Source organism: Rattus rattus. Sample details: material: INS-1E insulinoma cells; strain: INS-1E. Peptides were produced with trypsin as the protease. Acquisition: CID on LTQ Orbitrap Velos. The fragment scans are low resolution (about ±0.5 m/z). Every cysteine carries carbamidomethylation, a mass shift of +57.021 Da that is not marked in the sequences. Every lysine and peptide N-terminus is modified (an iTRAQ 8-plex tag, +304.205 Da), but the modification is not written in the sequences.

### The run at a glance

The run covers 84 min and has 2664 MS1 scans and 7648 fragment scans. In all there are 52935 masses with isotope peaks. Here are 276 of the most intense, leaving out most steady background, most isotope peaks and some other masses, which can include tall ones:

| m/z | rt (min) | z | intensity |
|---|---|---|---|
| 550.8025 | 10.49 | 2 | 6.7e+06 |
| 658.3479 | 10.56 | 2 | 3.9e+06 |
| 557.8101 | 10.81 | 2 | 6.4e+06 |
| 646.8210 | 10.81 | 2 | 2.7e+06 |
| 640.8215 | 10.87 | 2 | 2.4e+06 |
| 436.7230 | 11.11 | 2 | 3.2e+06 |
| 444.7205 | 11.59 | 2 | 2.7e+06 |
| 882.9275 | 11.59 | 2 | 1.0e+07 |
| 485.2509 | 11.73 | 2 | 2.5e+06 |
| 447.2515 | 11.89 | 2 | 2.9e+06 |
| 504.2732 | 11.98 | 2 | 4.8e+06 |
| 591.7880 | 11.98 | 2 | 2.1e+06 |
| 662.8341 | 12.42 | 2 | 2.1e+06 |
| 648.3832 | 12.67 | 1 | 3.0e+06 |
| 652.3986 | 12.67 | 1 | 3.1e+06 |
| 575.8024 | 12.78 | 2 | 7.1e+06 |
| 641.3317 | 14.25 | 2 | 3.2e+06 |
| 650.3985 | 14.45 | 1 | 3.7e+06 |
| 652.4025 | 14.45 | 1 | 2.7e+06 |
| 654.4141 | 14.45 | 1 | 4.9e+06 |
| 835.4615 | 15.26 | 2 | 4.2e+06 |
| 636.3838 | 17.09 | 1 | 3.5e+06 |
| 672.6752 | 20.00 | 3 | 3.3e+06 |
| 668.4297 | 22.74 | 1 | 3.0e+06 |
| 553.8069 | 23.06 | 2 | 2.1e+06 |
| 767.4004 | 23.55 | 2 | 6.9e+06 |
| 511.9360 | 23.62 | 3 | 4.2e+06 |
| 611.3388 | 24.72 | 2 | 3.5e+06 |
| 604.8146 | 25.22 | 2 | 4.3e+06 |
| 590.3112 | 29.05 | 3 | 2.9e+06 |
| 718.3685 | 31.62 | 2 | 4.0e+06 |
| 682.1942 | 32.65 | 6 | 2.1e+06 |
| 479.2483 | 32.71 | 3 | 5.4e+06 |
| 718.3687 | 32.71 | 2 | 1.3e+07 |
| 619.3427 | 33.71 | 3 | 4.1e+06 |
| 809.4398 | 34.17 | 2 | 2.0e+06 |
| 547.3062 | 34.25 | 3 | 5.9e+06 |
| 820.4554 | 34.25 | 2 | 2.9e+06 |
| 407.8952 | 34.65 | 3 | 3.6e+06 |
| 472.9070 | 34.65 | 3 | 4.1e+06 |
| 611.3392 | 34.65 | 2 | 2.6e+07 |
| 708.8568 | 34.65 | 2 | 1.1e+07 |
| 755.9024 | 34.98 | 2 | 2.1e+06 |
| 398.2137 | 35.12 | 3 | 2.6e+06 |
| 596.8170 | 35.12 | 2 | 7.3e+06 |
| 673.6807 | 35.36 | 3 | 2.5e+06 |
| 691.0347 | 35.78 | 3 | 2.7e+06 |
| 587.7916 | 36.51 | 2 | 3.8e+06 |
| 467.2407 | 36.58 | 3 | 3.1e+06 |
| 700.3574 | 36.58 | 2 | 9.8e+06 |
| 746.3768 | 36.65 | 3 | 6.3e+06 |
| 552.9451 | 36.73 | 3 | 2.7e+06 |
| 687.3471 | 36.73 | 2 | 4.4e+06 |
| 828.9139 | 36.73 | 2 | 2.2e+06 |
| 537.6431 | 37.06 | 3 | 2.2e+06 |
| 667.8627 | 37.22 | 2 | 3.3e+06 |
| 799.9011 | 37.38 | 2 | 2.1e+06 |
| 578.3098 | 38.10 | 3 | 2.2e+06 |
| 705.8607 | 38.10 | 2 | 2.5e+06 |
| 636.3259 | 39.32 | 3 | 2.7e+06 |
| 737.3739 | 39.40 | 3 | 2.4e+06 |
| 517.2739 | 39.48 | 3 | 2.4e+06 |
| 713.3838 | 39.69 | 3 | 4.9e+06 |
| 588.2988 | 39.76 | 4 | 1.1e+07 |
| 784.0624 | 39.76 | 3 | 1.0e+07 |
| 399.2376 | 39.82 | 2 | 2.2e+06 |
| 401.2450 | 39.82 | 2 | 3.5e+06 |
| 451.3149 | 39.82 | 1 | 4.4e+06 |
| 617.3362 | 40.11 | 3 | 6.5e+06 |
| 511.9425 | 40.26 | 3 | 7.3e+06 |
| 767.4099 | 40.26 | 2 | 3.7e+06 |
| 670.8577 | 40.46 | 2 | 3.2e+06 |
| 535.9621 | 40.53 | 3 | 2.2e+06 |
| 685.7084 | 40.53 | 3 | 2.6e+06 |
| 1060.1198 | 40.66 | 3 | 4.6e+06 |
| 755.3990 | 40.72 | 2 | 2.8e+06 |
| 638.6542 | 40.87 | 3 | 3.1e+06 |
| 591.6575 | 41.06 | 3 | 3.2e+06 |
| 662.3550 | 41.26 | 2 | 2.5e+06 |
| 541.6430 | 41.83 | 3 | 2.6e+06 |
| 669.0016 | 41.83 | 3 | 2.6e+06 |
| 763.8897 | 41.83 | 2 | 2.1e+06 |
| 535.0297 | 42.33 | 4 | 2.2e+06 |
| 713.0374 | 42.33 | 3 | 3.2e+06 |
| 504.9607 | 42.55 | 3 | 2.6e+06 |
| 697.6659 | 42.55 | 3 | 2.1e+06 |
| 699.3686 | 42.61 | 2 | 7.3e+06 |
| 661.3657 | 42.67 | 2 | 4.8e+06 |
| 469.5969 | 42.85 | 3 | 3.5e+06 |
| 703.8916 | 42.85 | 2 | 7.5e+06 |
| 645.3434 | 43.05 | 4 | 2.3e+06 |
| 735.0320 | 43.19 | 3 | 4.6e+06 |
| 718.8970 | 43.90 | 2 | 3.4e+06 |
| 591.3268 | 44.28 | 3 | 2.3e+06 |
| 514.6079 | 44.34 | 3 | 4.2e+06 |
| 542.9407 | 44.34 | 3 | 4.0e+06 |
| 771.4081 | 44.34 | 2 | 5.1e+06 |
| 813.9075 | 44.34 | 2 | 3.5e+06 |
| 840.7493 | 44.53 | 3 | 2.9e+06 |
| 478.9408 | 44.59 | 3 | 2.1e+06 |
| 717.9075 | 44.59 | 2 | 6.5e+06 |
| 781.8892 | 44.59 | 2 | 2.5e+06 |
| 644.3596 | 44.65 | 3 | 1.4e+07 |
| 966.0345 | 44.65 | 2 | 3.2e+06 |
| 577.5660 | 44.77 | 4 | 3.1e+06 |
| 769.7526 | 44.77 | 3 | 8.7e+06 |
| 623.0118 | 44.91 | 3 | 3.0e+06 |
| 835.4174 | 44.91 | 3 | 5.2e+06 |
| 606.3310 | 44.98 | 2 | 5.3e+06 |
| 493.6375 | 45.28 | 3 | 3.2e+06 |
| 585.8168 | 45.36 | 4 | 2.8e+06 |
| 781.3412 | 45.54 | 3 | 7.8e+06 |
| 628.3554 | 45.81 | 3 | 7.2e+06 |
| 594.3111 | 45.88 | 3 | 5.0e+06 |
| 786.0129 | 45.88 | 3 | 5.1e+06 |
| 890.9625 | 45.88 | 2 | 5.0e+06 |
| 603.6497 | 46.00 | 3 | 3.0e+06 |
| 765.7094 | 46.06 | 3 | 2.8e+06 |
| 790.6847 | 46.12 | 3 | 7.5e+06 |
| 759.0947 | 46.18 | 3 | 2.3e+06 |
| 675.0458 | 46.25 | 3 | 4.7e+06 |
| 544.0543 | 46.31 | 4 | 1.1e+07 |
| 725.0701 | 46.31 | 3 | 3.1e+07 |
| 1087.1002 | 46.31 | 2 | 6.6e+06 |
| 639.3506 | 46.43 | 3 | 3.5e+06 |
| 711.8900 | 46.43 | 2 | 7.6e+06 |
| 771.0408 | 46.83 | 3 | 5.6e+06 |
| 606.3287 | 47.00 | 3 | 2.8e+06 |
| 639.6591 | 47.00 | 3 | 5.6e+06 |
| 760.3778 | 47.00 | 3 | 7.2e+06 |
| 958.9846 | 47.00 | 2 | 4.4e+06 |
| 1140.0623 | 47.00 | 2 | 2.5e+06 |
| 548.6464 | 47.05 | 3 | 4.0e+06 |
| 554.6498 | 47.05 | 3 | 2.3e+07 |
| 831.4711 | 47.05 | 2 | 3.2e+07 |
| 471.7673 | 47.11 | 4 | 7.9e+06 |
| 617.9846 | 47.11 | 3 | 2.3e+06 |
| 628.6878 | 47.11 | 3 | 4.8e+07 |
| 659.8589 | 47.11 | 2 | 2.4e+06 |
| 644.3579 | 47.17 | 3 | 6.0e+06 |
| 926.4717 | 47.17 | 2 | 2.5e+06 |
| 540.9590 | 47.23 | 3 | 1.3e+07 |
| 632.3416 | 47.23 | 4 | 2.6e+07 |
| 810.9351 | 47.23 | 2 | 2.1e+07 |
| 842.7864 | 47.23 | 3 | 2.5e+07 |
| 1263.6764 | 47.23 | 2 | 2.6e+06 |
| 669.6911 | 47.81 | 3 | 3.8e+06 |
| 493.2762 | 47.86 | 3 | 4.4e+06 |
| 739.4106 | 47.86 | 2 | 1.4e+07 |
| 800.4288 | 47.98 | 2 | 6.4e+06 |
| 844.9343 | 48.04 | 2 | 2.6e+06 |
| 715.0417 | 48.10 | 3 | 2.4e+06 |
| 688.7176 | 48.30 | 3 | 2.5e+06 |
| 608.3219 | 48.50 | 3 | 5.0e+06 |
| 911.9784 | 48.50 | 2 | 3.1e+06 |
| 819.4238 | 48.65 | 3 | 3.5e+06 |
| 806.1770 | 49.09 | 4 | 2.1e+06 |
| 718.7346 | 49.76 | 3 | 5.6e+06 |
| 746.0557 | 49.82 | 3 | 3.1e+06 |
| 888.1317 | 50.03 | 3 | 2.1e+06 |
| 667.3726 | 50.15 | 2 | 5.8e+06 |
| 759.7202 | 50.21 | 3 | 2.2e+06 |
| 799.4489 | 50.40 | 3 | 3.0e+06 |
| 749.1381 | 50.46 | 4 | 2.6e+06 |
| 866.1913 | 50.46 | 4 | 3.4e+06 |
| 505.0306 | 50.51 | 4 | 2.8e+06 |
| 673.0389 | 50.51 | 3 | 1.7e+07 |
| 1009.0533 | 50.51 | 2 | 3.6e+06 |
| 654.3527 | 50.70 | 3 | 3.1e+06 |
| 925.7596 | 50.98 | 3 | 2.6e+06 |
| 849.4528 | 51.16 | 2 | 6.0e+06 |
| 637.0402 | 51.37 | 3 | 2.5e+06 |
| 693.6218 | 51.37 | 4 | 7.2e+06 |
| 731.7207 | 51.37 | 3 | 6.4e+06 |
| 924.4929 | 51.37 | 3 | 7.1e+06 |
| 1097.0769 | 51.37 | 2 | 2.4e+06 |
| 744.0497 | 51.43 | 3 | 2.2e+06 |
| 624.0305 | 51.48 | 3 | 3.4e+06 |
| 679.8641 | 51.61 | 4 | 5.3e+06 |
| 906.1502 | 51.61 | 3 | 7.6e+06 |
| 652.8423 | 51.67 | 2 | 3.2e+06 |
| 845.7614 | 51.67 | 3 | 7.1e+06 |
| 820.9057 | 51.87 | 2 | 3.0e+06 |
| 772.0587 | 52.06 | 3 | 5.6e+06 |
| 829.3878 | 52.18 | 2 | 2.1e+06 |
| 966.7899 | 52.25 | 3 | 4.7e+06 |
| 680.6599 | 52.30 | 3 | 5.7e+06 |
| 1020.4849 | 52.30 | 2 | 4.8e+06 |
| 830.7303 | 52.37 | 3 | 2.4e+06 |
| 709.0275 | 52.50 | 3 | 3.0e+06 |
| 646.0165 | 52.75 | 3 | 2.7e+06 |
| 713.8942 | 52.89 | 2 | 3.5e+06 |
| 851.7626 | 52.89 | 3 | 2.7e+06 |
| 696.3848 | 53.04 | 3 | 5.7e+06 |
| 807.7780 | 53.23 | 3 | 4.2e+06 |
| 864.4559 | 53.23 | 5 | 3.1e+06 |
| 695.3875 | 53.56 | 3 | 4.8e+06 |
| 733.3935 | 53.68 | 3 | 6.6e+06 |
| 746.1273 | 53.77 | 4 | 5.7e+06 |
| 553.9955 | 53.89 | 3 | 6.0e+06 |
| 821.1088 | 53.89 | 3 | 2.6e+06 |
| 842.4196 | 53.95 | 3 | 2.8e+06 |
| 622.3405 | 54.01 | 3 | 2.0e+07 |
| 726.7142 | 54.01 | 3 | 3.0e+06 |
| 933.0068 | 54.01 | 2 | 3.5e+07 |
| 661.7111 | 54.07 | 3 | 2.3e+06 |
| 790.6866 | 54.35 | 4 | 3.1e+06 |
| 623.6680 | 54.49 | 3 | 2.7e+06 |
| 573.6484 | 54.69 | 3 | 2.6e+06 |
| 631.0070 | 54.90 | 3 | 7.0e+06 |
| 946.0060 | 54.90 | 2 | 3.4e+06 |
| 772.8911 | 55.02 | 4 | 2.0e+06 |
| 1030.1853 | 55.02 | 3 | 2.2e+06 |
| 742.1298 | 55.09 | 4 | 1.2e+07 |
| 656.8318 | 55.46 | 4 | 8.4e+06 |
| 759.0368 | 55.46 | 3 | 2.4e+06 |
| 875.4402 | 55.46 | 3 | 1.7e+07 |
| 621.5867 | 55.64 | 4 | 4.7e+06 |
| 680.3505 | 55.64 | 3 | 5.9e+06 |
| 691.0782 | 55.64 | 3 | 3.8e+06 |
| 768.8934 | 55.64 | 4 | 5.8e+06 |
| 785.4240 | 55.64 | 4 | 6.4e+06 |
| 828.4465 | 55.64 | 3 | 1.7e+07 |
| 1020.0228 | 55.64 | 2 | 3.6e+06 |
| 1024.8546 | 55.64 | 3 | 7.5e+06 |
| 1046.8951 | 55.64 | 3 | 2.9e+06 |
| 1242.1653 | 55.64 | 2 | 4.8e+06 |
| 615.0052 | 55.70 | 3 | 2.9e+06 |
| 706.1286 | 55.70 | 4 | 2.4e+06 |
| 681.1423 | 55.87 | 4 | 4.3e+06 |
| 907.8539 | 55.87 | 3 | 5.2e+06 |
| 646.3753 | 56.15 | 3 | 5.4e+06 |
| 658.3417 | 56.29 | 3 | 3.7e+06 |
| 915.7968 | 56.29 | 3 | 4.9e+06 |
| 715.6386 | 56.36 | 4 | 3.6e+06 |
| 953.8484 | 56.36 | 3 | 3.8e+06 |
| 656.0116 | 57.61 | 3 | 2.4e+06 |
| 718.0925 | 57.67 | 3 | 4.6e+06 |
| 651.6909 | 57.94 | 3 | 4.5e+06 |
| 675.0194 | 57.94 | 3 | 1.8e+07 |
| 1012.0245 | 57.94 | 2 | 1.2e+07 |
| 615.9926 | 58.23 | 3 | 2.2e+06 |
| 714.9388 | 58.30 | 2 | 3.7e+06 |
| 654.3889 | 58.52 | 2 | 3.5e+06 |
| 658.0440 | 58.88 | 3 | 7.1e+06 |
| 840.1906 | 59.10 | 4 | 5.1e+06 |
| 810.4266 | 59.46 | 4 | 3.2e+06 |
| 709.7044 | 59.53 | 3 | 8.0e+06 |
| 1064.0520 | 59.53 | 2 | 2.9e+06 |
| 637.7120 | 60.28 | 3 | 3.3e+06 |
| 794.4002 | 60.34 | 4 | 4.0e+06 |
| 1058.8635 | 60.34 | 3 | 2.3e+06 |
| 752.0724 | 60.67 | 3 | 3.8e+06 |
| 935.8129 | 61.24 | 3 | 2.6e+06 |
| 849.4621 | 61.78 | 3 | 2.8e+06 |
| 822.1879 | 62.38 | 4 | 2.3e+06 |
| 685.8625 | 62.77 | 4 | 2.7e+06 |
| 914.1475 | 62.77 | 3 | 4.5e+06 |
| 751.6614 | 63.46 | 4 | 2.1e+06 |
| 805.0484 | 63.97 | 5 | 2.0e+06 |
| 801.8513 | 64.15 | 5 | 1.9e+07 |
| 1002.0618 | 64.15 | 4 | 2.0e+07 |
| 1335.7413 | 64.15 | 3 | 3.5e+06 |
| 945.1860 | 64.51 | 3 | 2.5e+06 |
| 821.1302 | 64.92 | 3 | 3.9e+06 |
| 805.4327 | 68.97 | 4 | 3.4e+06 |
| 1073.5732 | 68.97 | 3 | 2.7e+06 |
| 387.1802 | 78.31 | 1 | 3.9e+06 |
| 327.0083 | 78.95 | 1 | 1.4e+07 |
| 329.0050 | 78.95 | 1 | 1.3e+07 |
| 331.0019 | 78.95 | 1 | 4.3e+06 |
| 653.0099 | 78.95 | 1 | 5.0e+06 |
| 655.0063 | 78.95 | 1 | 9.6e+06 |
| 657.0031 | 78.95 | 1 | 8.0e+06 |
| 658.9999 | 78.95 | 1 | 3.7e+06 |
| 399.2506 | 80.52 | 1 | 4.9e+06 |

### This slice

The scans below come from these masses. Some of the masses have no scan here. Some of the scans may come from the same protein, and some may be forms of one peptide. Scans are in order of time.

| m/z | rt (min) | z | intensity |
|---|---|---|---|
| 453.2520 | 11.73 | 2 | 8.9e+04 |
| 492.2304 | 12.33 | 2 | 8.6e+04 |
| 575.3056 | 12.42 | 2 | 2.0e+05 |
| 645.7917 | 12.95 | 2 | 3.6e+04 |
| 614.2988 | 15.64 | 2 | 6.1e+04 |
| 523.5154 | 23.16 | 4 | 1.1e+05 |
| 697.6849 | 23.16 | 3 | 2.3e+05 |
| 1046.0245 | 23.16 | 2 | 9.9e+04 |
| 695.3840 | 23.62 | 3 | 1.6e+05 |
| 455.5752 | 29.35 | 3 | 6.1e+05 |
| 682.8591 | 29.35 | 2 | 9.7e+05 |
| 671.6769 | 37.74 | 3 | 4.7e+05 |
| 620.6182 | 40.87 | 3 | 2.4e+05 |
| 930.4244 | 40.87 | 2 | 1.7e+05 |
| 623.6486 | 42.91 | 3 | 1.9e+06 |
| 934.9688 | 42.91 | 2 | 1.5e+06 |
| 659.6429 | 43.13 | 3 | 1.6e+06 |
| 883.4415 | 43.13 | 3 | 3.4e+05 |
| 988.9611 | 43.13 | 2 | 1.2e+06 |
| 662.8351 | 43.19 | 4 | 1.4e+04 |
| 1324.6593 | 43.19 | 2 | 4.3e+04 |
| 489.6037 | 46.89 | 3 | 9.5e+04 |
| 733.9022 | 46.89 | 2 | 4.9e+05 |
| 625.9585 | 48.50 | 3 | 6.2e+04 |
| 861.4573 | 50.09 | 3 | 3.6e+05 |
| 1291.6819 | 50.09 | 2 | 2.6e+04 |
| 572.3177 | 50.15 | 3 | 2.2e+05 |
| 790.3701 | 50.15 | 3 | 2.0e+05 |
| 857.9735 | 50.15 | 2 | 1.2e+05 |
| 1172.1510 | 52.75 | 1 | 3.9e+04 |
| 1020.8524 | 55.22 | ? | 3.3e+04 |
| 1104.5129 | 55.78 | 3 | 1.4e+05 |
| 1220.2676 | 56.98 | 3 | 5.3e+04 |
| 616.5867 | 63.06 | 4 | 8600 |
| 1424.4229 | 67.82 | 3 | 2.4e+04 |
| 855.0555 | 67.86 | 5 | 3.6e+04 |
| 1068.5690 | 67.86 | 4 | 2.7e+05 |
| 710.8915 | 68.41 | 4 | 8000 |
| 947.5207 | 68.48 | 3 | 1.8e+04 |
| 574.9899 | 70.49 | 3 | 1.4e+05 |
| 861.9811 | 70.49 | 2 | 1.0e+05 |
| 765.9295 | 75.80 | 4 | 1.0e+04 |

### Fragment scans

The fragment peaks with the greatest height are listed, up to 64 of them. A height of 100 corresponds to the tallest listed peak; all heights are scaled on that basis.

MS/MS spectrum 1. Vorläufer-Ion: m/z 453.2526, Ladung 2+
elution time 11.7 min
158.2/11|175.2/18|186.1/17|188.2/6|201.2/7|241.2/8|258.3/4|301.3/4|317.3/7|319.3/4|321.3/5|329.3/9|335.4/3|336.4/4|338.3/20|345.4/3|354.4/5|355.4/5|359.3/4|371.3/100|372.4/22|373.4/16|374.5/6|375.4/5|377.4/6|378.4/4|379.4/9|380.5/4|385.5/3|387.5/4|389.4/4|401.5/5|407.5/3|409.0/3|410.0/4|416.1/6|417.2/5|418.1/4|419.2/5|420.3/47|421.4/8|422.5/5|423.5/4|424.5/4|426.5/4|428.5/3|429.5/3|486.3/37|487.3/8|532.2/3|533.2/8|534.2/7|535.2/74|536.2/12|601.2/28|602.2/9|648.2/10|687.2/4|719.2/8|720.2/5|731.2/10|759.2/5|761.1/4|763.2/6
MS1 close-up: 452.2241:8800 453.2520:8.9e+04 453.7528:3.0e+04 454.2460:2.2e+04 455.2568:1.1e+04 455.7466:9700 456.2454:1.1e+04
Top hit: not identified

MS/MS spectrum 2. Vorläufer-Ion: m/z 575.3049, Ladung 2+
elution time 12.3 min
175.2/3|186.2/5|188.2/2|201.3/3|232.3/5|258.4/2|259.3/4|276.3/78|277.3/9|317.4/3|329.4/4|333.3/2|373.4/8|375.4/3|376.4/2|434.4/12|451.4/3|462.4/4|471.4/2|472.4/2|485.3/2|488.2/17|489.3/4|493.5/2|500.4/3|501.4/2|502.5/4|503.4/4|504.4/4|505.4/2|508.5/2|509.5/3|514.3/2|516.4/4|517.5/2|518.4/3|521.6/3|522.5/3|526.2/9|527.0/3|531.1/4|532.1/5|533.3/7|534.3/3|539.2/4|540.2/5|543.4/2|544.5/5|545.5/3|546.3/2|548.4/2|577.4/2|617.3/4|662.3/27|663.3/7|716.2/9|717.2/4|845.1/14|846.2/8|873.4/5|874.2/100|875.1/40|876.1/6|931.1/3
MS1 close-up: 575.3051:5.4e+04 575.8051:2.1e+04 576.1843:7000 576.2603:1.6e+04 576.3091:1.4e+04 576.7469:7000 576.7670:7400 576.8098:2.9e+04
Top hit: EVEPDTR, very strong
Peak labels: 175.2 is y1; 276.3 is y2; 434.4 is b1; 488.2 is y4; 489.3 is y4 isotope; 533.3 is b2; 534.3 is b2 isotope; 617.3 is y5; 662.3 is b3; 663.3 is b3 isotope; 716.2 is y6; 717.2 is y6 isotope; 874.2 is b5; 875.1 is b5 isotope

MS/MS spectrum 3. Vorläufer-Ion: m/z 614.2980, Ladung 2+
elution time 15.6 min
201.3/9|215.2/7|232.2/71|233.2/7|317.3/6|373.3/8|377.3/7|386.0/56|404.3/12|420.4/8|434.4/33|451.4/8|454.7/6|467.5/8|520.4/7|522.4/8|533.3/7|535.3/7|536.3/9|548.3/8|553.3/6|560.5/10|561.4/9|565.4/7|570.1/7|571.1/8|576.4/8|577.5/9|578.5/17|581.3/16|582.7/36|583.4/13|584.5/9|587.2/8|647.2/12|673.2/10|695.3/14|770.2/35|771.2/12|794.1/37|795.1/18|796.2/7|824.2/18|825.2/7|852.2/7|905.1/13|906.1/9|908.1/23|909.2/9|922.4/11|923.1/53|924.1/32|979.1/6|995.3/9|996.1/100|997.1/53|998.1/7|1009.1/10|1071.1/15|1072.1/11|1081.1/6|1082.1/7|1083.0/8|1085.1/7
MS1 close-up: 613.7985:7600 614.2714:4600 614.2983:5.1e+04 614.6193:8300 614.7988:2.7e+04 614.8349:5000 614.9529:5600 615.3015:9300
Top hit: EFNEGDGR, very strong
Peak labels: 215.2 is y2-NH3; 232.2 is y2; 404.3 is y4; 434.4 is b1; 533.3 is y5; 553.3 is a2; 581.3 is b2; 647.2 is y6; 695.3 is b3; 794.1 is y7; 795.1 is y7 isotope; 824.2 is b4; 825.2 is b4 isotope

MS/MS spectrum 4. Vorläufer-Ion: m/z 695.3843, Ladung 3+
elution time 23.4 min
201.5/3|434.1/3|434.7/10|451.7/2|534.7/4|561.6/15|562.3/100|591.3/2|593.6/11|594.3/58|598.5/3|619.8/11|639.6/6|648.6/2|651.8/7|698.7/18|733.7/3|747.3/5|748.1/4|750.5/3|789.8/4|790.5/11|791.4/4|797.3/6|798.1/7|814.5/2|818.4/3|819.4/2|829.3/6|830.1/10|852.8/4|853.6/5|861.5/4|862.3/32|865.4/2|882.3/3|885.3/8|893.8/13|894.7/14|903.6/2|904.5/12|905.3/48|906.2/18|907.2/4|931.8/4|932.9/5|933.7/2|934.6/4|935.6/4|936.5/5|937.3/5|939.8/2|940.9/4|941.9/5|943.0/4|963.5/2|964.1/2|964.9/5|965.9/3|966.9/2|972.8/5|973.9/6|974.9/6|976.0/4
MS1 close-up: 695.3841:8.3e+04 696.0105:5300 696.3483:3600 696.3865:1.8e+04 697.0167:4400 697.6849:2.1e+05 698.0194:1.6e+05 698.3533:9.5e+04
Top hit: not identified

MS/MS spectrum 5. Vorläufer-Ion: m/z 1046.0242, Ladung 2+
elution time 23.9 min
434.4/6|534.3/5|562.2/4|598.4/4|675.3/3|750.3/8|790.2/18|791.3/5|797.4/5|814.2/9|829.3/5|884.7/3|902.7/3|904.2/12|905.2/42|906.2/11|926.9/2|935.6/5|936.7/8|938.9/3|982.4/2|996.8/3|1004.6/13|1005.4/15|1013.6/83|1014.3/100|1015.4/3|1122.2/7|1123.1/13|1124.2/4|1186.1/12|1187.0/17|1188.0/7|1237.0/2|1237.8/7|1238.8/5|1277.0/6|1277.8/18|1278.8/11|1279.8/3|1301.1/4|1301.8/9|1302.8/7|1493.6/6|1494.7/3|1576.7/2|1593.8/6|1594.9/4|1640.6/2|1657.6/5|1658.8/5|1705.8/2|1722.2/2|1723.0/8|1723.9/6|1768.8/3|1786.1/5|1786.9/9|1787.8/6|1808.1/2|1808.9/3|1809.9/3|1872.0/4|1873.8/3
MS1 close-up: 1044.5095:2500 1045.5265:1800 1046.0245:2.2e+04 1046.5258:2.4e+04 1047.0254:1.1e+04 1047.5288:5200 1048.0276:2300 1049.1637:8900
Top hit: EGALDDTRDSEM(ox)K, very strong
Peak labels: 534.3 is a3; 562.2 is b3; 598.4 is y2; 675.3 is b4; 790.2 is b5; 791.3 is b5 isotope; 797.4 is y4-NH3; 814.2 is y4; 829.3 is y12++; 905.2 is b6; 906.2 is b6 isotope; 1277.8 is b9; 1278.8 is b9 isotope; 1301.8 is y8; 1302.8 is y8 isotope; 1493.6 is b11; 1494.7 is b11 isotope; 1657.6 is y12; 1658.8 is y12 isotope

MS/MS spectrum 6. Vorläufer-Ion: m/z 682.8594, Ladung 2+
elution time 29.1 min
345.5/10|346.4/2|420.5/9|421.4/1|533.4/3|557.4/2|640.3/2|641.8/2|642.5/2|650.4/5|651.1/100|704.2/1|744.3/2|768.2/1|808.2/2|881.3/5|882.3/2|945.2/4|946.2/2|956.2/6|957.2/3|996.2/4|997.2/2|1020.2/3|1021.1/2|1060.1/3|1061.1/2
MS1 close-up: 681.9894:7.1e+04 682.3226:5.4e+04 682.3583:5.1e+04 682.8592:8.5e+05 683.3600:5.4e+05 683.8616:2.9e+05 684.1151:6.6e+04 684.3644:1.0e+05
Top hit: DIQM(ox)PDGIR, very strong
Peak labels: 345.5 is y3; 420.5 is b1; 421.4 is b1 isotope; 533.4 is b2; 557.4 is y5; 1020.2 is b6; 1021.1 is b6 isotope

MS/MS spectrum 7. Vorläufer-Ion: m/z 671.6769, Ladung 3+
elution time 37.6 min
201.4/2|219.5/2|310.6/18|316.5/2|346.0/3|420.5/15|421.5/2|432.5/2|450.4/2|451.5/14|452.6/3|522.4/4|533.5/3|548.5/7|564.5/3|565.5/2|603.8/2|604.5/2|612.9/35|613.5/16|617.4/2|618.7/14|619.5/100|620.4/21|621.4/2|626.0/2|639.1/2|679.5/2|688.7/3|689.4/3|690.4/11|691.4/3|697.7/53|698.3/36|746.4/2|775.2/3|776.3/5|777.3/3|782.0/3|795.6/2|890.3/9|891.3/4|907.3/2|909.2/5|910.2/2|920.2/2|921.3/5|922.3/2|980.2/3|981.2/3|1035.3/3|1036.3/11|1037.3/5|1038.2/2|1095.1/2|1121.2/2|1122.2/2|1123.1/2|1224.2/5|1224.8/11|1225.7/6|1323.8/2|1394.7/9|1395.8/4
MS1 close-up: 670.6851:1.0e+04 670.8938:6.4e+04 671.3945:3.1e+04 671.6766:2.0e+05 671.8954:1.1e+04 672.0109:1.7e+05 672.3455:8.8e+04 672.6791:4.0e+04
Top hit: unknown

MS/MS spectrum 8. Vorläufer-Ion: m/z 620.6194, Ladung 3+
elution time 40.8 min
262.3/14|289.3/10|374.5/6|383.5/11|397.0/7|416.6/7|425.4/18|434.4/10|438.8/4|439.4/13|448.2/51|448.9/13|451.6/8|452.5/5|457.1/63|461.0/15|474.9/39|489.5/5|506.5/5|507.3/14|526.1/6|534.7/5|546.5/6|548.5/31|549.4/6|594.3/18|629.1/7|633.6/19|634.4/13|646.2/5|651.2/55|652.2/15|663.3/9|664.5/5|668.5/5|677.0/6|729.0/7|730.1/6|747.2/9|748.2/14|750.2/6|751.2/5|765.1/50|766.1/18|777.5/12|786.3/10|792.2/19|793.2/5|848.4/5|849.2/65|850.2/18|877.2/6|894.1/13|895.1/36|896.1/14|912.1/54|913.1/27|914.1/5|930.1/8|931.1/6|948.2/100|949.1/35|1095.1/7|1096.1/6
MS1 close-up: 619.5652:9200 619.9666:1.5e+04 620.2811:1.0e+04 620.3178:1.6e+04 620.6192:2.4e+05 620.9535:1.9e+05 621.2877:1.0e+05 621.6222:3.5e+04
Top hit: EDNEGVFNGSW(diox)GGR, strong
Peak labels: 383.5 is y7++; 457.1 is y8++; 507.3 is y4; 534.7 is y10++; 548.5 is b7++; 594.3 is y5; 633.6 is b9++; 646.2 is b3-NH3; 651.2 is y6; 652.2 is y6 isotope; 663.3 is b3; 664.5 is b3 isotope; 747.2 is y7-H2O; 748.2 is y7-NH3; 765.1 is y7; 766.1 is y7 isotope; 786.3 is b11++; 792.2 is b4; 793.2 is b4 isotope; 849.2 is b5; 850.2 is b5 isotope; 912.1 is y8; 913.1 is y8 isotope; 948.2 is b6; 949.1 is b6 isotope

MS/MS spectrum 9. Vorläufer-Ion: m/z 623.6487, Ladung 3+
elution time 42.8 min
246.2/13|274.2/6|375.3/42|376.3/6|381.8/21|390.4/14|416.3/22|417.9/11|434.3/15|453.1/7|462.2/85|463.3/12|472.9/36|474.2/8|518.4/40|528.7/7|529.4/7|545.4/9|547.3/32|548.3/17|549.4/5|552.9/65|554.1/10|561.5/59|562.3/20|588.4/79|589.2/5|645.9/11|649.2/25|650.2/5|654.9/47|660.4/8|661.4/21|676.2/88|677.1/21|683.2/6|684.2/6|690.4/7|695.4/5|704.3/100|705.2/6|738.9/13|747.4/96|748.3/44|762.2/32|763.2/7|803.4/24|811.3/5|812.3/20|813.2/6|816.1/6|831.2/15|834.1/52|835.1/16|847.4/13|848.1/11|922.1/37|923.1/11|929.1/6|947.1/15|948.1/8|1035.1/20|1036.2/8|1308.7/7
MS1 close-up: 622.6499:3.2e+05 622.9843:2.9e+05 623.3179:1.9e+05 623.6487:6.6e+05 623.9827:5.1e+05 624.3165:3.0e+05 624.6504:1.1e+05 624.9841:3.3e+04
Top hit: ETNLCLSADVSEAR, very strong
Peak labels: 246.2 is y2; 375.3 is y3; 376.3 is y3 isotope; 381.8 is b4++; 417.9 is y8++; 434.3 is b1; 462.2 is y4; 463.3 is y4 isotope; 474.2 is y9++; 518.4 is b6++; 545.4 is y10-H2O++; 552.9 is b7-H2O++; 561.5 is b7++ or y5; 588.4 is b8-H2O++; 645.9 is b9-H2O++; 649.2 is b3; 650.2 is b3 isotope; 654.9 is b9++; 676.2 is y6; 677.1 is y6 isotope; 695.4 is b10-H2O++; 704.3 is b10++; 738.9 is b11-H2O++; 747.4 is y7; 748.3 is y7 isotope; 762.2 is b4; 763.2 is b4 isotope; 803.4 is b12-H2O++; 812.3 is b12++; 834.1 is y8; 835.1 is y8 isotope; 848.1 is b13++; 1308.7 is b9

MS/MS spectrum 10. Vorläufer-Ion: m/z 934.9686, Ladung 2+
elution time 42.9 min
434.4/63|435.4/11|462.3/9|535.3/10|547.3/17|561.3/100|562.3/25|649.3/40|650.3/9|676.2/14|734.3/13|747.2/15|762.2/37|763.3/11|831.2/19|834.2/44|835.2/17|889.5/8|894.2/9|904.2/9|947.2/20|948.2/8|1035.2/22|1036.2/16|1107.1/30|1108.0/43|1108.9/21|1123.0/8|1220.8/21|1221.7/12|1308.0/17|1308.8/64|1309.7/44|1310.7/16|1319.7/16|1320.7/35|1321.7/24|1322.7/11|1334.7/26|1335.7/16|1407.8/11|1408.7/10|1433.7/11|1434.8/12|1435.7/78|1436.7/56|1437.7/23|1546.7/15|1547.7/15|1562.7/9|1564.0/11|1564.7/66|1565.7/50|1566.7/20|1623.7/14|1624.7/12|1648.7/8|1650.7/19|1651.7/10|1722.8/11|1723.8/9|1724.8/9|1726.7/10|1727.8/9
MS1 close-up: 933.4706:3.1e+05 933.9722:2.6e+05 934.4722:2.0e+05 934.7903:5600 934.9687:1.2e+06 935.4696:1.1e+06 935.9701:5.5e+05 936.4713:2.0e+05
Same neutral mass as scan 9, at another charge and at about the same time. Shared peaks include scan 9's b1, b3, b4, b9, y4, y6, y7 and y8.
Top hit: ETNLCLSADVSEAR, very strong
Peak labels: 434.4 is b1; 435.4 is b1 isotope; 462.3 is y4; 535.3 is b2; 561.3 is y5; 562.3 is y5 isotope; 649.3 is b3; 650.3 is b3 isotope; 676.2 is y6; 734.3 is a4; 747.2 is y7; 762.2 is b4; 763.3 is b4 isotope; 834.2 is y8; 835.2 is y8 isotope; 947.2 is y9; 948.2 is y9 isotope; 1220.8 is y11; 1221.7 is y11 isotope; 1308.8 is b9; 1309.7 is b9 isotope; 1334.7 is y12; 1335.7 is y12 isotope; 1407.8 is b10; 1408.7 is b10 isotope; 1435.7 is y13; 1436.7 is y13 isotope; 1623.7 is b12; 1624.7 is b12 isotope

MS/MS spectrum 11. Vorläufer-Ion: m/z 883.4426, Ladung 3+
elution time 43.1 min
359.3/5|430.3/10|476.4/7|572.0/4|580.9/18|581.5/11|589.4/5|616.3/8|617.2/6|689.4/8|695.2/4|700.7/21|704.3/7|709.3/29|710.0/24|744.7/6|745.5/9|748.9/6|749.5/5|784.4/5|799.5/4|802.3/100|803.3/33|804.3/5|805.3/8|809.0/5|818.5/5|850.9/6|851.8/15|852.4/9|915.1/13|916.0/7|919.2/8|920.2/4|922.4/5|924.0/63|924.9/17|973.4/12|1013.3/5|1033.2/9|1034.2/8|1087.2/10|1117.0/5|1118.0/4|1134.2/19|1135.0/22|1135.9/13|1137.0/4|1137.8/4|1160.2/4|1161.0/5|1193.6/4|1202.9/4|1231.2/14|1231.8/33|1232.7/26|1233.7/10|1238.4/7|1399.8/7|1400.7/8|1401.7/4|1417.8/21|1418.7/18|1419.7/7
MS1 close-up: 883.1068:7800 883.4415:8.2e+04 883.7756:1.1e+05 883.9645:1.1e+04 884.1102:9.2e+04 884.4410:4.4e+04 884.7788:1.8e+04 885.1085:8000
Top hit: TGPEIPNM(ox)APSVTNNTDLTEAR, very strong
Peak labels: 476.4 is y4; 580.9 is b8++; 589.4 is y5; 689.4 is b4; 704.3 is y6; 709.3 is y13++; 744.7 is y14++; 748.9 is b12-H2O++; 784.4 is b5-H2O; 799.5 is b13-H2O++; 802.3 is b5; 803.3 is b5 isotope; 805.3 is y7; 818.5 is y15++; 915.1 is y17-H2O++; 919.2 is y8; 920.2 is y8 isotope; 922.4 is b15++; 924.0 is y17++; 973.4 is b16++; 1087.2 is b18++; 1137.8 is b19++; 1231.8 is b9; 1232.7 is b9 isotope; 1400.7 is y13-NH3; 1401.7 is y13-NH3 isotope; 1417.8 is y13; 1418.7 is y13 isotope

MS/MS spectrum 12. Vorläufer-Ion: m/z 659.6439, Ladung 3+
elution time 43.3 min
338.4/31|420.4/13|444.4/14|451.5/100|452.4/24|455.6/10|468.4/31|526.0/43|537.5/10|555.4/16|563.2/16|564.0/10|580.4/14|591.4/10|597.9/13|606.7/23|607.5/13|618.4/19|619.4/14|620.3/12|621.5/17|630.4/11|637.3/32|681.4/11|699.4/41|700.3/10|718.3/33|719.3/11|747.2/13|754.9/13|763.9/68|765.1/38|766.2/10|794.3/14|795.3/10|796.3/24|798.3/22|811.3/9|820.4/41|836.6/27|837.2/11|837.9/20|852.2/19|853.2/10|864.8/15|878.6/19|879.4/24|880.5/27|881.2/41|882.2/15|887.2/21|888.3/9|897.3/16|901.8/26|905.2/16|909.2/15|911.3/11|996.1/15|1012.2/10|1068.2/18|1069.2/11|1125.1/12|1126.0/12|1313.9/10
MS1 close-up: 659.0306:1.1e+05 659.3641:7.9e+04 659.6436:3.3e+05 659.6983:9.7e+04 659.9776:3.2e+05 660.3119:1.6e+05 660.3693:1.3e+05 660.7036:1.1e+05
Top hit: YSYYDESQGEIYR, very strong
Peak labels: 338.4 is y2; 451.5 is y3; 452.4 is y3 isotope; 468.4 is b1; 555.4 is b2; 563.2 is b6++ or y4-NH3; 580.4 is y4; 597.9 is b7-H2O++; 606.7 is b7++; 630.4 is y10++; 637.3 is y5; 699.4 is b9++; 718.3 is b3; 719.3 is b3 isotope; 763.9 is b10++; 820.4 is b11++; 852.2 is y7; 853.2 is y7 isotope; 881.2 is b4; 882.2 is b4 isotope; 901.8 is b12++

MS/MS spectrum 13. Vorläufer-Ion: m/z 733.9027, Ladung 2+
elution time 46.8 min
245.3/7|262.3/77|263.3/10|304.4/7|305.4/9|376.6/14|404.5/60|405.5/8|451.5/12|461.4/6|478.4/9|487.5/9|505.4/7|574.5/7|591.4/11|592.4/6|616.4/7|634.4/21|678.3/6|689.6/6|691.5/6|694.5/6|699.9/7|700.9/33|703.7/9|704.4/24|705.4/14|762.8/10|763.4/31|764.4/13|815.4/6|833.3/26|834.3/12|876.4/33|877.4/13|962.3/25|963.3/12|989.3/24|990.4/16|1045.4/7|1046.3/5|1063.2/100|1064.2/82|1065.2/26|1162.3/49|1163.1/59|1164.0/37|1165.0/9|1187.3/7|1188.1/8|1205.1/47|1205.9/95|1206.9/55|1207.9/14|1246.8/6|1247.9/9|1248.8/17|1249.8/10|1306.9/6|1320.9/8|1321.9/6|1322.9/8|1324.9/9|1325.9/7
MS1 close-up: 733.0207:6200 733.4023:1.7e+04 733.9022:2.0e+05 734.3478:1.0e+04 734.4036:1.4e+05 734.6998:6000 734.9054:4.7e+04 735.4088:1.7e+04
Top hit: VTEELLTDSR, very strong
Peak labels: 245.3 is y2-NH3; 262.3 is y2; 404.5 is b1; 405.5 is b1 isotope; 478.4 is y4; 487.5 is b2-H2O; 505.4 is b2; 574.5 is y5-NH3; 591.4 is y5; 616.4 is b3-H2O; 634.4 is b3; 704.4 is y6; 705.4 is y6 isotope; 763.4 is b4; 764.4 is b4 isotope; 815.4 is y7-H2O; 833.3 is y7; 834.3 is y7 isotope; 876.4 is b5; 877.4 is b5 isotope; 962.3 is y8; 963.3 is y8 isotope; 989.3 is b6; 990.4 is b6 isotope; 1045.4 is y9-H2O; 1046.3 is y9-H2O isotope; 1063.2 is y9; 1064.2 is y9 isotope

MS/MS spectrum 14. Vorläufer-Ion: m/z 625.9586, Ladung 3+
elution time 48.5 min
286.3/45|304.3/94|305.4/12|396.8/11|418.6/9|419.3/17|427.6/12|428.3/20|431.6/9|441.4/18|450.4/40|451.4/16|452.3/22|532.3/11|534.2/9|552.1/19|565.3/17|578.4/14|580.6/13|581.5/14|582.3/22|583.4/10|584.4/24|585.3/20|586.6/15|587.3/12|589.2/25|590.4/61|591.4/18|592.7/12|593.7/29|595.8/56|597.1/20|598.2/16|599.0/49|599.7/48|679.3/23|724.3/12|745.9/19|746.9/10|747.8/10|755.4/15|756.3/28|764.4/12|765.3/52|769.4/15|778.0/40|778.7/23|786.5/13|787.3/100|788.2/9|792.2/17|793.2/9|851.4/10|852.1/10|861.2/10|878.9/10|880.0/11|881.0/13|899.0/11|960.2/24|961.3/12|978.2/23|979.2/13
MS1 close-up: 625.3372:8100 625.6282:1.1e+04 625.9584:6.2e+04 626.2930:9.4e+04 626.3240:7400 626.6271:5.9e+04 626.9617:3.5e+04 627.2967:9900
Top hit: unassigned

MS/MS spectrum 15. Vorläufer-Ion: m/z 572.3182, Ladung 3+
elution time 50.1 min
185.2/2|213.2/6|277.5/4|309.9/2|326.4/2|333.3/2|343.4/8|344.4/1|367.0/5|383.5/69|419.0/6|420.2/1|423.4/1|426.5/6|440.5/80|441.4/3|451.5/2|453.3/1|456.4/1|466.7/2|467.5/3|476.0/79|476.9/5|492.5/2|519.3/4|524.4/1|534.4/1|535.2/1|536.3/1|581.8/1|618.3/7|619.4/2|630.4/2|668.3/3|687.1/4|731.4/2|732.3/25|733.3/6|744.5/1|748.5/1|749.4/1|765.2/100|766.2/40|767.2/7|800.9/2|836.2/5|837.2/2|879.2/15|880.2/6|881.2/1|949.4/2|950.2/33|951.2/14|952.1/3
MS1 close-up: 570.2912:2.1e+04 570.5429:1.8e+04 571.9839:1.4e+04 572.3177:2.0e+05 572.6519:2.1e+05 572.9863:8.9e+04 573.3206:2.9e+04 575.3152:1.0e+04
Top hit: DVVNFAPDPLPAR, very strong
Peak labels: 383.5 is y7++; 466.7 is b6-H2O++; 476.0 is b6++; 492.5 is y9++; 519.3 is b2; 618.3 is b3; 619.4 is b3 isotope; 668.3 is y6; 732.3 is b4; 733.3 is b4 isotope; 765.2 is y7; 766.2 is y7 isotope; 836.2 is y8; 837.2 is y8 isotope; 879.2 is b5; 880.2 is b5 isotope; 950.2 is b6; 951.2 is b6 isotope

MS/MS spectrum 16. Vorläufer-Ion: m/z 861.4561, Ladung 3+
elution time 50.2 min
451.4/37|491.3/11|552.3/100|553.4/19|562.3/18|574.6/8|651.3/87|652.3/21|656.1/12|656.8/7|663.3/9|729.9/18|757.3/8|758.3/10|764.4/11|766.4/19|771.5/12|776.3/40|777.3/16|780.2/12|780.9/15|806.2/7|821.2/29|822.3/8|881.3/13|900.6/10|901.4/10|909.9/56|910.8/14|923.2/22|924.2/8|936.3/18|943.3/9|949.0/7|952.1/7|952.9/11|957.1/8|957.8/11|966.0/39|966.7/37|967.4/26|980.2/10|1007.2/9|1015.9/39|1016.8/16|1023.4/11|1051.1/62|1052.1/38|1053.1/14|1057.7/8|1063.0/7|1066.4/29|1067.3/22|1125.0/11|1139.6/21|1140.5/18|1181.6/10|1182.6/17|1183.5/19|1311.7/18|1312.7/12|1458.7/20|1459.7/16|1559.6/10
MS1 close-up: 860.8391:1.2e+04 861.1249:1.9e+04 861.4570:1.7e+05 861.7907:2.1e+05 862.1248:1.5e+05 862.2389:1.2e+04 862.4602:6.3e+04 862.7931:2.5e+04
Top hit: DAATIM(ox)QPYFTSN(deam)GLVTK, strong
Peak labels: 451.4 is y1; 491.3 is b2; 552.3 is y2; 553.4 is y2 isotope; 562.3 is b3; 574.6 is b8++; 651.3 is y3; 652.3 is y3 isotope; 656.1 is b9++; 663.3 is b4; 729.9 is b10++; 757.3 is y11-H2O++; 764.4 is y4; 766.4 is y11++; 771.5 is b11-H2O++; 776.3 is b5; 777.3 is b5 isotope; 780.2 is b11++; 881.3 is b13++; 909.9 is b14++; 923.2 is b6; 924.2 is b6 isotope; 936.3 is y6; 966.7 is b15++; 1007.2 is b16-H2O++; 1015.9 is b16++; 1057.7 is b17-H2O++; 1066.4 is b17++; 1311.7 is b9; 1312.7 is b9 isotope; 1458.7 is b10; 1459.7 is b10 isotope; 1559.6 is b11

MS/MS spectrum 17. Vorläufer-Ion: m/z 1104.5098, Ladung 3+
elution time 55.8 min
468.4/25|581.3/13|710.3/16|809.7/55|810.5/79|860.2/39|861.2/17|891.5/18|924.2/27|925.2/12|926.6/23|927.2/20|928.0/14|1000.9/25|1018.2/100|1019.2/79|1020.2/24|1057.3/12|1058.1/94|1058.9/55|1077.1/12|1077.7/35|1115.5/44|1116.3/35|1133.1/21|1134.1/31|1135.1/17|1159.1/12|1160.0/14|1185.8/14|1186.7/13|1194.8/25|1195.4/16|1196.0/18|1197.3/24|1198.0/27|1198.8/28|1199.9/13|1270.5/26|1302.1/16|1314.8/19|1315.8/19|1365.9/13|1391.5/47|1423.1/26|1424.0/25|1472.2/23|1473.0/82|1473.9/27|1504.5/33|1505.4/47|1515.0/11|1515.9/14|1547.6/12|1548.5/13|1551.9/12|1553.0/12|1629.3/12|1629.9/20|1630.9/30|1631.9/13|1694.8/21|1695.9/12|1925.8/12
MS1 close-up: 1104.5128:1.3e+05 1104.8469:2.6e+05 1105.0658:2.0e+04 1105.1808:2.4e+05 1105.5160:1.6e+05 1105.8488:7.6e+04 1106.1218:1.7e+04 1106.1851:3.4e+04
Top hit: YLENQTFRFDYAFDDSAPNEM(ox)VYR, strong
Peak labels: 468.4 is b1; 581.3 is b2; 710.3 is b3; 891.5 is b11++; 927.2 is b12++; 1000.9 is b13++; 1058.1 is b14++; 1115.5 is b15++; 1159.1 is b16++; 1185.8 is b17-H2O++; 1194.8 is b17++; 1423.1 is y23++

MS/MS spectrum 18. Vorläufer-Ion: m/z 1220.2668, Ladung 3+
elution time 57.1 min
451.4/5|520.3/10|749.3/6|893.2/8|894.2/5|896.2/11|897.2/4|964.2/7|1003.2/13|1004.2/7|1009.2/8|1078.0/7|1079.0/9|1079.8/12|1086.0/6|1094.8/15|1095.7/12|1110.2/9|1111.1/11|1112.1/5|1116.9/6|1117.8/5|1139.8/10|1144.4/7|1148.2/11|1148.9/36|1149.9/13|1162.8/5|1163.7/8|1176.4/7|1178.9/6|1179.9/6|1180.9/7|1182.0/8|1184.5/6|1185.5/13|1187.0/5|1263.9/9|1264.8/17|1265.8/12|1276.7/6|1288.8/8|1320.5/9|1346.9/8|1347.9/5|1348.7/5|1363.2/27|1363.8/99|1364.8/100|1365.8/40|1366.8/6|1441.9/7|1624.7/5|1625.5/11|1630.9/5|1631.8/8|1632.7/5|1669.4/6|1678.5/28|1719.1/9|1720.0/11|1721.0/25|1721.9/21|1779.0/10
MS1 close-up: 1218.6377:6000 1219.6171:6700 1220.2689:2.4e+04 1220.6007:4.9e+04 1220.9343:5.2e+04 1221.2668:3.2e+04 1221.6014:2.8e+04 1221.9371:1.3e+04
Top hit: M(ox)NTLLANGEVPGLFEGDEYATLM(diox)TQCK, weak
Peak labels: 451.4 is y1; 1116.9 is y6; 1117.8 is y6 isotope; 1139.8 is y17-H2O++; 1148.9 is y17++; 1264.8 is b9; 1265.8 is b9 isotope; 1288.8 is y8; 1363.8 is b10; 1364.8 is b10 isotope; 1630.9 is b13

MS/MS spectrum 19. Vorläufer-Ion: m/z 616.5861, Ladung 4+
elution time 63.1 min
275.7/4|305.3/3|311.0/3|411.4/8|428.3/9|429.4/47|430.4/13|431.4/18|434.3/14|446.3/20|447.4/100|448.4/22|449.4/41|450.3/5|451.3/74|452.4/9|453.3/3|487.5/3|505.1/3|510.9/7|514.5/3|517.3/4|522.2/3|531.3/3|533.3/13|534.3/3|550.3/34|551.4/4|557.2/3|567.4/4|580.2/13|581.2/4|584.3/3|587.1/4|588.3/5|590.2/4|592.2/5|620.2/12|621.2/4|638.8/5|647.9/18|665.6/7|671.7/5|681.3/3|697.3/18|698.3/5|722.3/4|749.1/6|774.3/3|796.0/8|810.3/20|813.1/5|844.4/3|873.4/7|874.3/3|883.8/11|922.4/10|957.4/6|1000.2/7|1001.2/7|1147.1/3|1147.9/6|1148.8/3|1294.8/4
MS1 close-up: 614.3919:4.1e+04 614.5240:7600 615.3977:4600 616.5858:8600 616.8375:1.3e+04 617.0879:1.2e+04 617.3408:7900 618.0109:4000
Top hit: EVSPGVM(ox)LDIEEFFVK, very strong
Peak labels: 275.7 is y2++; 434.3 is b1 or y1-NH3; 451.3 is y1; 452.4 is y1 isotope; 533.3 is b2; 534.3 is b2 isotope; 550.3 is y2; 551.4 is y2 isotope; 567.4 is b8++; 592.2 is a3; 620.2 is b3; 621.2 is b3 isotope; 681.3 is b10++; 697.3 is y3; 698.3 is y3 isotope; 722.3 is y9++; 774.3 is b5; 796.0 is y10++; 810.3 is b12++; 844.4 is y4; 873.4 is b6; 874.3 is b6 isotope; 883.8 is b13++; 922.4 is y13++

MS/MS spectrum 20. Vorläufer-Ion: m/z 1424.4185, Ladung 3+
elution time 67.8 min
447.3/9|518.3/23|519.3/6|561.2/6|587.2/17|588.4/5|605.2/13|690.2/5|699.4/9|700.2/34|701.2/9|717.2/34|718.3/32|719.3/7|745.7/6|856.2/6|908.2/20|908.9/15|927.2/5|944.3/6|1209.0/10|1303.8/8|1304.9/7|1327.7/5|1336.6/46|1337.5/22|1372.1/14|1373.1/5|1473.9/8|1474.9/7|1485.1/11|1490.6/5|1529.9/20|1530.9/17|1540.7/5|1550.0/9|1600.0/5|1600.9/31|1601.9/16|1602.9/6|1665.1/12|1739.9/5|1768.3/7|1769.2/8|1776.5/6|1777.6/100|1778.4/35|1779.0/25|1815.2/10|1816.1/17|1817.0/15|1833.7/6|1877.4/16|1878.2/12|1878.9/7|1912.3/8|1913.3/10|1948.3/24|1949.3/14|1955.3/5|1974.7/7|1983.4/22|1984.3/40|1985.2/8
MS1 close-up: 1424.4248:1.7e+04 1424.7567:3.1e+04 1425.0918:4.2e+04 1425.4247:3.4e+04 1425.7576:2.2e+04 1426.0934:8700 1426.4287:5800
Top hit: AAASIPETEELIAPGTPIQFDIVLPATEFLDQNRGSR, strong
Peak labels: 447.3 is b2; 518.3 is b3; 519.3 is b3 isotope; 587.2 is b4-H2O; 588.4 is b4-H2O isotope; 605.2 is b4; 699.4 is y6-H2O; 700.2 is y6-NH3 or b5-H2O; 717.2 is y6; 745.7 is y13++; 908.9 is y16++ or y25-H2O+++; 944.3 is b7; 1209.0 is y21++; 1303.8 is b10; 1304.9 is b10 isotope; 1336.6 is y24++; 1372.1 is y25++; 1485.1 is y27++; 1490.6 is y13; 1529.9 is b12; 1530.9 is b12 isotope; 1600.9 is b13; 1601.9 is b13 isotope; 1768.3 is y32-H2O++; 1777.6 is y32++; 1816.1 is y16; 1817.0 is y16 isotope; 1877.4 is y34++; 1913.3 is y35++; 1948.3 is y36++

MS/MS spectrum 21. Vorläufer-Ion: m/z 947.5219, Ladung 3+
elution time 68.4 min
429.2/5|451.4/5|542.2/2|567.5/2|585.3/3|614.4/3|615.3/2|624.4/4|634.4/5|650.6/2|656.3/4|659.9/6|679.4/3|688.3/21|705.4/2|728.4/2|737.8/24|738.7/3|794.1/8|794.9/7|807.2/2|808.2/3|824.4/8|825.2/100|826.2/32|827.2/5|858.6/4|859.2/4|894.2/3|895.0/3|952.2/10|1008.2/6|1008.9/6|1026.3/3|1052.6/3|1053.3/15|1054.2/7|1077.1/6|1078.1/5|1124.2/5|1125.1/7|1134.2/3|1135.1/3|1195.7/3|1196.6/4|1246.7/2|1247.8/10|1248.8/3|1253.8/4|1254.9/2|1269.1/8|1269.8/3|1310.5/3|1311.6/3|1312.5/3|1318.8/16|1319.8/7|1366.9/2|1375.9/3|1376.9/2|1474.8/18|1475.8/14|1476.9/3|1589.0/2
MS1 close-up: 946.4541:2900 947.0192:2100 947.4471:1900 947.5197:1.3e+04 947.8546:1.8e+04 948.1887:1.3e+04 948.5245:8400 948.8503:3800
Top hit: SLESNLEGLAGVLEADLPNYK, very strong
Peak labels: 451.4 is y1; 614.4 is y2; 634.4 is b3; 659.9 is b10++; 688.3 is b11++; 728.4 is y3; 737.8 is b12++; 794.1 is b13++; 825.2 is y4; 826.2 is y4 isotope; 952.2 is b16++; 1053.3 is y6; 1054.2 is y6 isotope; 1195.7 is b20++; 1247.8 is b9; 1248.8 is b9 isotope; 1253.8 is y8; 1254.9 is y8 isotope; 1318.8 is b10; 1319.8 is b10 isotope; 1474.8 is b12; 1475.8 is b12 isotope

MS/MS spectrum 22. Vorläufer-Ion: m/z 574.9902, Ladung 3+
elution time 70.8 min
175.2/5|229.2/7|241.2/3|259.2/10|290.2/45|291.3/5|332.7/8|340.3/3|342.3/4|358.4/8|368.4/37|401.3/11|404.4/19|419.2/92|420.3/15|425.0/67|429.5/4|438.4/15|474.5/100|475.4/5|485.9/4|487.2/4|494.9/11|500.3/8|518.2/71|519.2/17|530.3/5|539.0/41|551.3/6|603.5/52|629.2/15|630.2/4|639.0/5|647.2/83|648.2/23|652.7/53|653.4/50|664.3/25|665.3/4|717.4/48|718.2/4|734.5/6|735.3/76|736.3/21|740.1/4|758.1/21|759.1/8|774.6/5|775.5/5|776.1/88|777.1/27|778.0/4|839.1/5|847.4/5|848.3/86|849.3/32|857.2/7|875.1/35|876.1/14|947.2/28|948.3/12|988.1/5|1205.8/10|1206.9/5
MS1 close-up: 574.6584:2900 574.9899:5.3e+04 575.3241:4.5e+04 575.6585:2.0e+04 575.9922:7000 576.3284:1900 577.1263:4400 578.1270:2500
Top hit: VFLALVEEVEDR, very strong
Peak labels: 290.2 is y2; 404.4 is b1; 419.2 is y3; 420.3 is y3 isotope; 438.4 is y7++; 474.5 is b6++; 494.9 is y8++; 518.2 is y4; 519.2 is y4 isotope; 539.0 is b7++; 551.3 is b2; 603.5 is b8++; 629.2 is y5-H2O; 647.2 is y5; 648.2 is y5 isotope; 652.7 is b9++; 664.3 is b3; 665.3 is b3 isotope; 717.4 is b10++; 735.3 is b4; 736.3 is b4 isotope; 758.1 is y6-H2O; 759.1 is y6-H2O isotope; 776.1 is y6; 777.1 is y6 isotope; 848.3 is b5; 849.3 is b5 isotope; 875.1 is y7; 876.1 is y7 isotope; 947.2 is b6; 948.3 is b6 isotope; 1205.8 is b8; 1206.9 is b8 isotope

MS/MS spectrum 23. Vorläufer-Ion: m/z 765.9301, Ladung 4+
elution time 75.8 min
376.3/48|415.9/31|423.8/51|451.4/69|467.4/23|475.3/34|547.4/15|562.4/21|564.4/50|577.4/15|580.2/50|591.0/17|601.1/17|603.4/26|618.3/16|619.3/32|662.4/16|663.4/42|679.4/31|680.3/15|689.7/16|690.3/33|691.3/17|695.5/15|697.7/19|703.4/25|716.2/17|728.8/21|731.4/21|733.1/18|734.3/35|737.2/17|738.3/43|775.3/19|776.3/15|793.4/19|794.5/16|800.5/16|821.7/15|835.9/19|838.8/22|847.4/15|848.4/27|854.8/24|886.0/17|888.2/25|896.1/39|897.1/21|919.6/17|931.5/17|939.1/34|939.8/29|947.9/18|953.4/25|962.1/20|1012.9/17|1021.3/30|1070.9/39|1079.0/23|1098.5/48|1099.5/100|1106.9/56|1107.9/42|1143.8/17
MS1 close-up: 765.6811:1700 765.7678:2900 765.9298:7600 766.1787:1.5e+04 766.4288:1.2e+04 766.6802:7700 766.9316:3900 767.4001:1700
Top hit: none found

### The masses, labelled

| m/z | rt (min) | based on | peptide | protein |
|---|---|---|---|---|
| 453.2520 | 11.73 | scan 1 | no label | - |
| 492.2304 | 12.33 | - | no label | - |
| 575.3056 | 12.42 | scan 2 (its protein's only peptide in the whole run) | EVEPDTR | Cdca5 (rests on one peptide) |
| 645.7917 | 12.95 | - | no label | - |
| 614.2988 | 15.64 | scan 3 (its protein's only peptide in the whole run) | EFNEGDGR | Wdr33 (rests on one peptide) |
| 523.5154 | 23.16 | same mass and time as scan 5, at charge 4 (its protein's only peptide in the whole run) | EGALDDTRDSEM(ox)K | Clu (rests on one peptide) |
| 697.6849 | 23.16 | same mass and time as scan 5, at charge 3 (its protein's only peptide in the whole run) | EGALDDTRDSEM(ox)K | Clu (rests on one peptide) |
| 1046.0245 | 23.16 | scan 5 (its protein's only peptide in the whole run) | EGALDDTRDSEM(ox)K | Clu (rests on one peptide) |
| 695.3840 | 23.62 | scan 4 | no label | - |
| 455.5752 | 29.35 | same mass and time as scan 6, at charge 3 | DIQM(ox)PDGIR | Dync1h1 |
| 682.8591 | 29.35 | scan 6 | DIQM(ox)PDGIR | Dync1h1 |
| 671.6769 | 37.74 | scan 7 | no label | - |
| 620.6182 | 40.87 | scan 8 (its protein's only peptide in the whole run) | EDNEGVFNGSW(diox)GGR | Aldh7a1 (rests on one peptide) |
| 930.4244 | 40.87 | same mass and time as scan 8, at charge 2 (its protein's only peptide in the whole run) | EDNEGVFNGSW(diox)GGR | Aldh7a1 (rests on one peptide) |
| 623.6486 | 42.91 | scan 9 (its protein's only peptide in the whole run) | ETNLCLSADVSEAR | Umps (rests on one peptide) |
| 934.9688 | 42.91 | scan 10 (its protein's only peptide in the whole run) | ETNLCLSADVSEAR | Umps (rests on one peptide) |
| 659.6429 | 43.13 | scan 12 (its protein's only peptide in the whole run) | YSYYDESQGEIYR | Memo1 (rests on one peptide) |
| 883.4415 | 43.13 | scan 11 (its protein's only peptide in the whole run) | TGPEIPNM(ox)APSVTNNTDLTEAR | Golga1 (rests on one peptide) |
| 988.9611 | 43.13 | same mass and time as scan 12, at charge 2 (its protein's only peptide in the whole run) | YSYYDESQGEIYR | Memo1 (rests on one peptide) |
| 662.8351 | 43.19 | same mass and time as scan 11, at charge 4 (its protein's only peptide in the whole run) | TGPEIPNM(ox)APSVTNNTDLTEAR | Golga1 (rests on one peptide) |
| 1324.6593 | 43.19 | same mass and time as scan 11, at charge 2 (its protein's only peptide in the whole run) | TGPEIPNM(ox)APSVTNNTDLTEAR | Golga1 (rests on one peptide) |
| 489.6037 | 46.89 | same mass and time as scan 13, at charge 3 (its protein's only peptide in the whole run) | VTEELLTDSR | Srp68 (rests on one peptide) |
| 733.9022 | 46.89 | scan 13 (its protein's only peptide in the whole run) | VTEELLTDSR | Srp68 (rests on one peptide) |
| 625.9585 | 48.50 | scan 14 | no label | - |
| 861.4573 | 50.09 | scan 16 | DAATIM(ox)QPYFTSN(deam)GLVTK | Dync1h1 |
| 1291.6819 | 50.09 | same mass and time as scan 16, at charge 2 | DAATIM(ox)QPYFTSN(deam)GLVTK | Dync1h1 |
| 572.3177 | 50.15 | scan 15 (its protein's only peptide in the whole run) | DVVNFAPDPLPAR | Engase (rests on one peptide) |
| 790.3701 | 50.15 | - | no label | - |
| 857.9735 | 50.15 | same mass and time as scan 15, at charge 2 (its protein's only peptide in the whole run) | DVVNFAPDPLPAR | Engase (rests on one peptide) |
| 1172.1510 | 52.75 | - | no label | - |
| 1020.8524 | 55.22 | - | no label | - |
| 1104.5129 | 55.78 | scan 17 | YLENQTFRFDYAFDDSAPNEM(ox)VYR | Kif2a |
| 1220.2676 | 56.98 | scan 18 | M(ox)NTLLANGEVPGLFEGDEYATLM(diox)TQCK (only a guess) | Dync1h1, if the peptide is right |
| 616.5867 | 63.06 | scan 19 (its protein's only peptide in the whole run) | EVSPGVM(ox)LDIEEFFVK | Chd9 (rests on one peptide) |
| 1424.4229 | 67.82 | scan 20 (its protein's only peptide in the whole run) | AAASIPETEELIAPGTPIQFDIVLPATEFLDQNRGSR | Appl2 (rests on one peptide) |
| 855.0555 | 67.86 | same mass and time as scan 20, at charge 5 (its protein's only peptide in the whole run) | AAASIPETEELIAPGTPIQFDIVLPATEFLDQNRGSR | Appl2 (rests on one peptide) |
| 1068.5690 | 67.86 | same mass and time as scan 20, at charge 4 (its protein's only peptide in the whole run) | AAASIPETEELIAPGTPIQFDIVLPATEFLDQNRGSR | Appl2 (rests on one peptide) |
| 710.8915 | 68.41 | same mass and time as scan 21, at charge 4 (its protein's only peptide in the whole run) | SLESNLEGLAGVLEADLPNYK | Ncbp1 (rests on one peptide) |
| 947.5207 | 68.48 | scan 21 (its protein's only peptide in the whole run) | SLESNLEGLAGVLEADLPNYK | Ncbp1 (rests on one peptide) |
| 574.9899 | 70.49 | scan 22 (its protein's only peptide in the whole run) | VFLALVEEVEDR | Unc45a (rests on one peptide) |
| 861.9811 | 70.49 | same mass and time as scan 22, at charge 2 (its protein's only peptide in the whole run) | VFLALVEEVEDR | Unc45a (rests on one peptide) |
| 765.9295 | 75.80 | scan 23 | no label | - |

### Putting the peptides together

- Scans 6 and 16: 2 peptides of Cytoplasmic dynein 1 heavy chain 1 (Dync1h1, P38650, Rattus norvegicus). These scans cover residues 2416-2433 and 4291-4299 of its 4644 residues. Scan 18 may belong here too.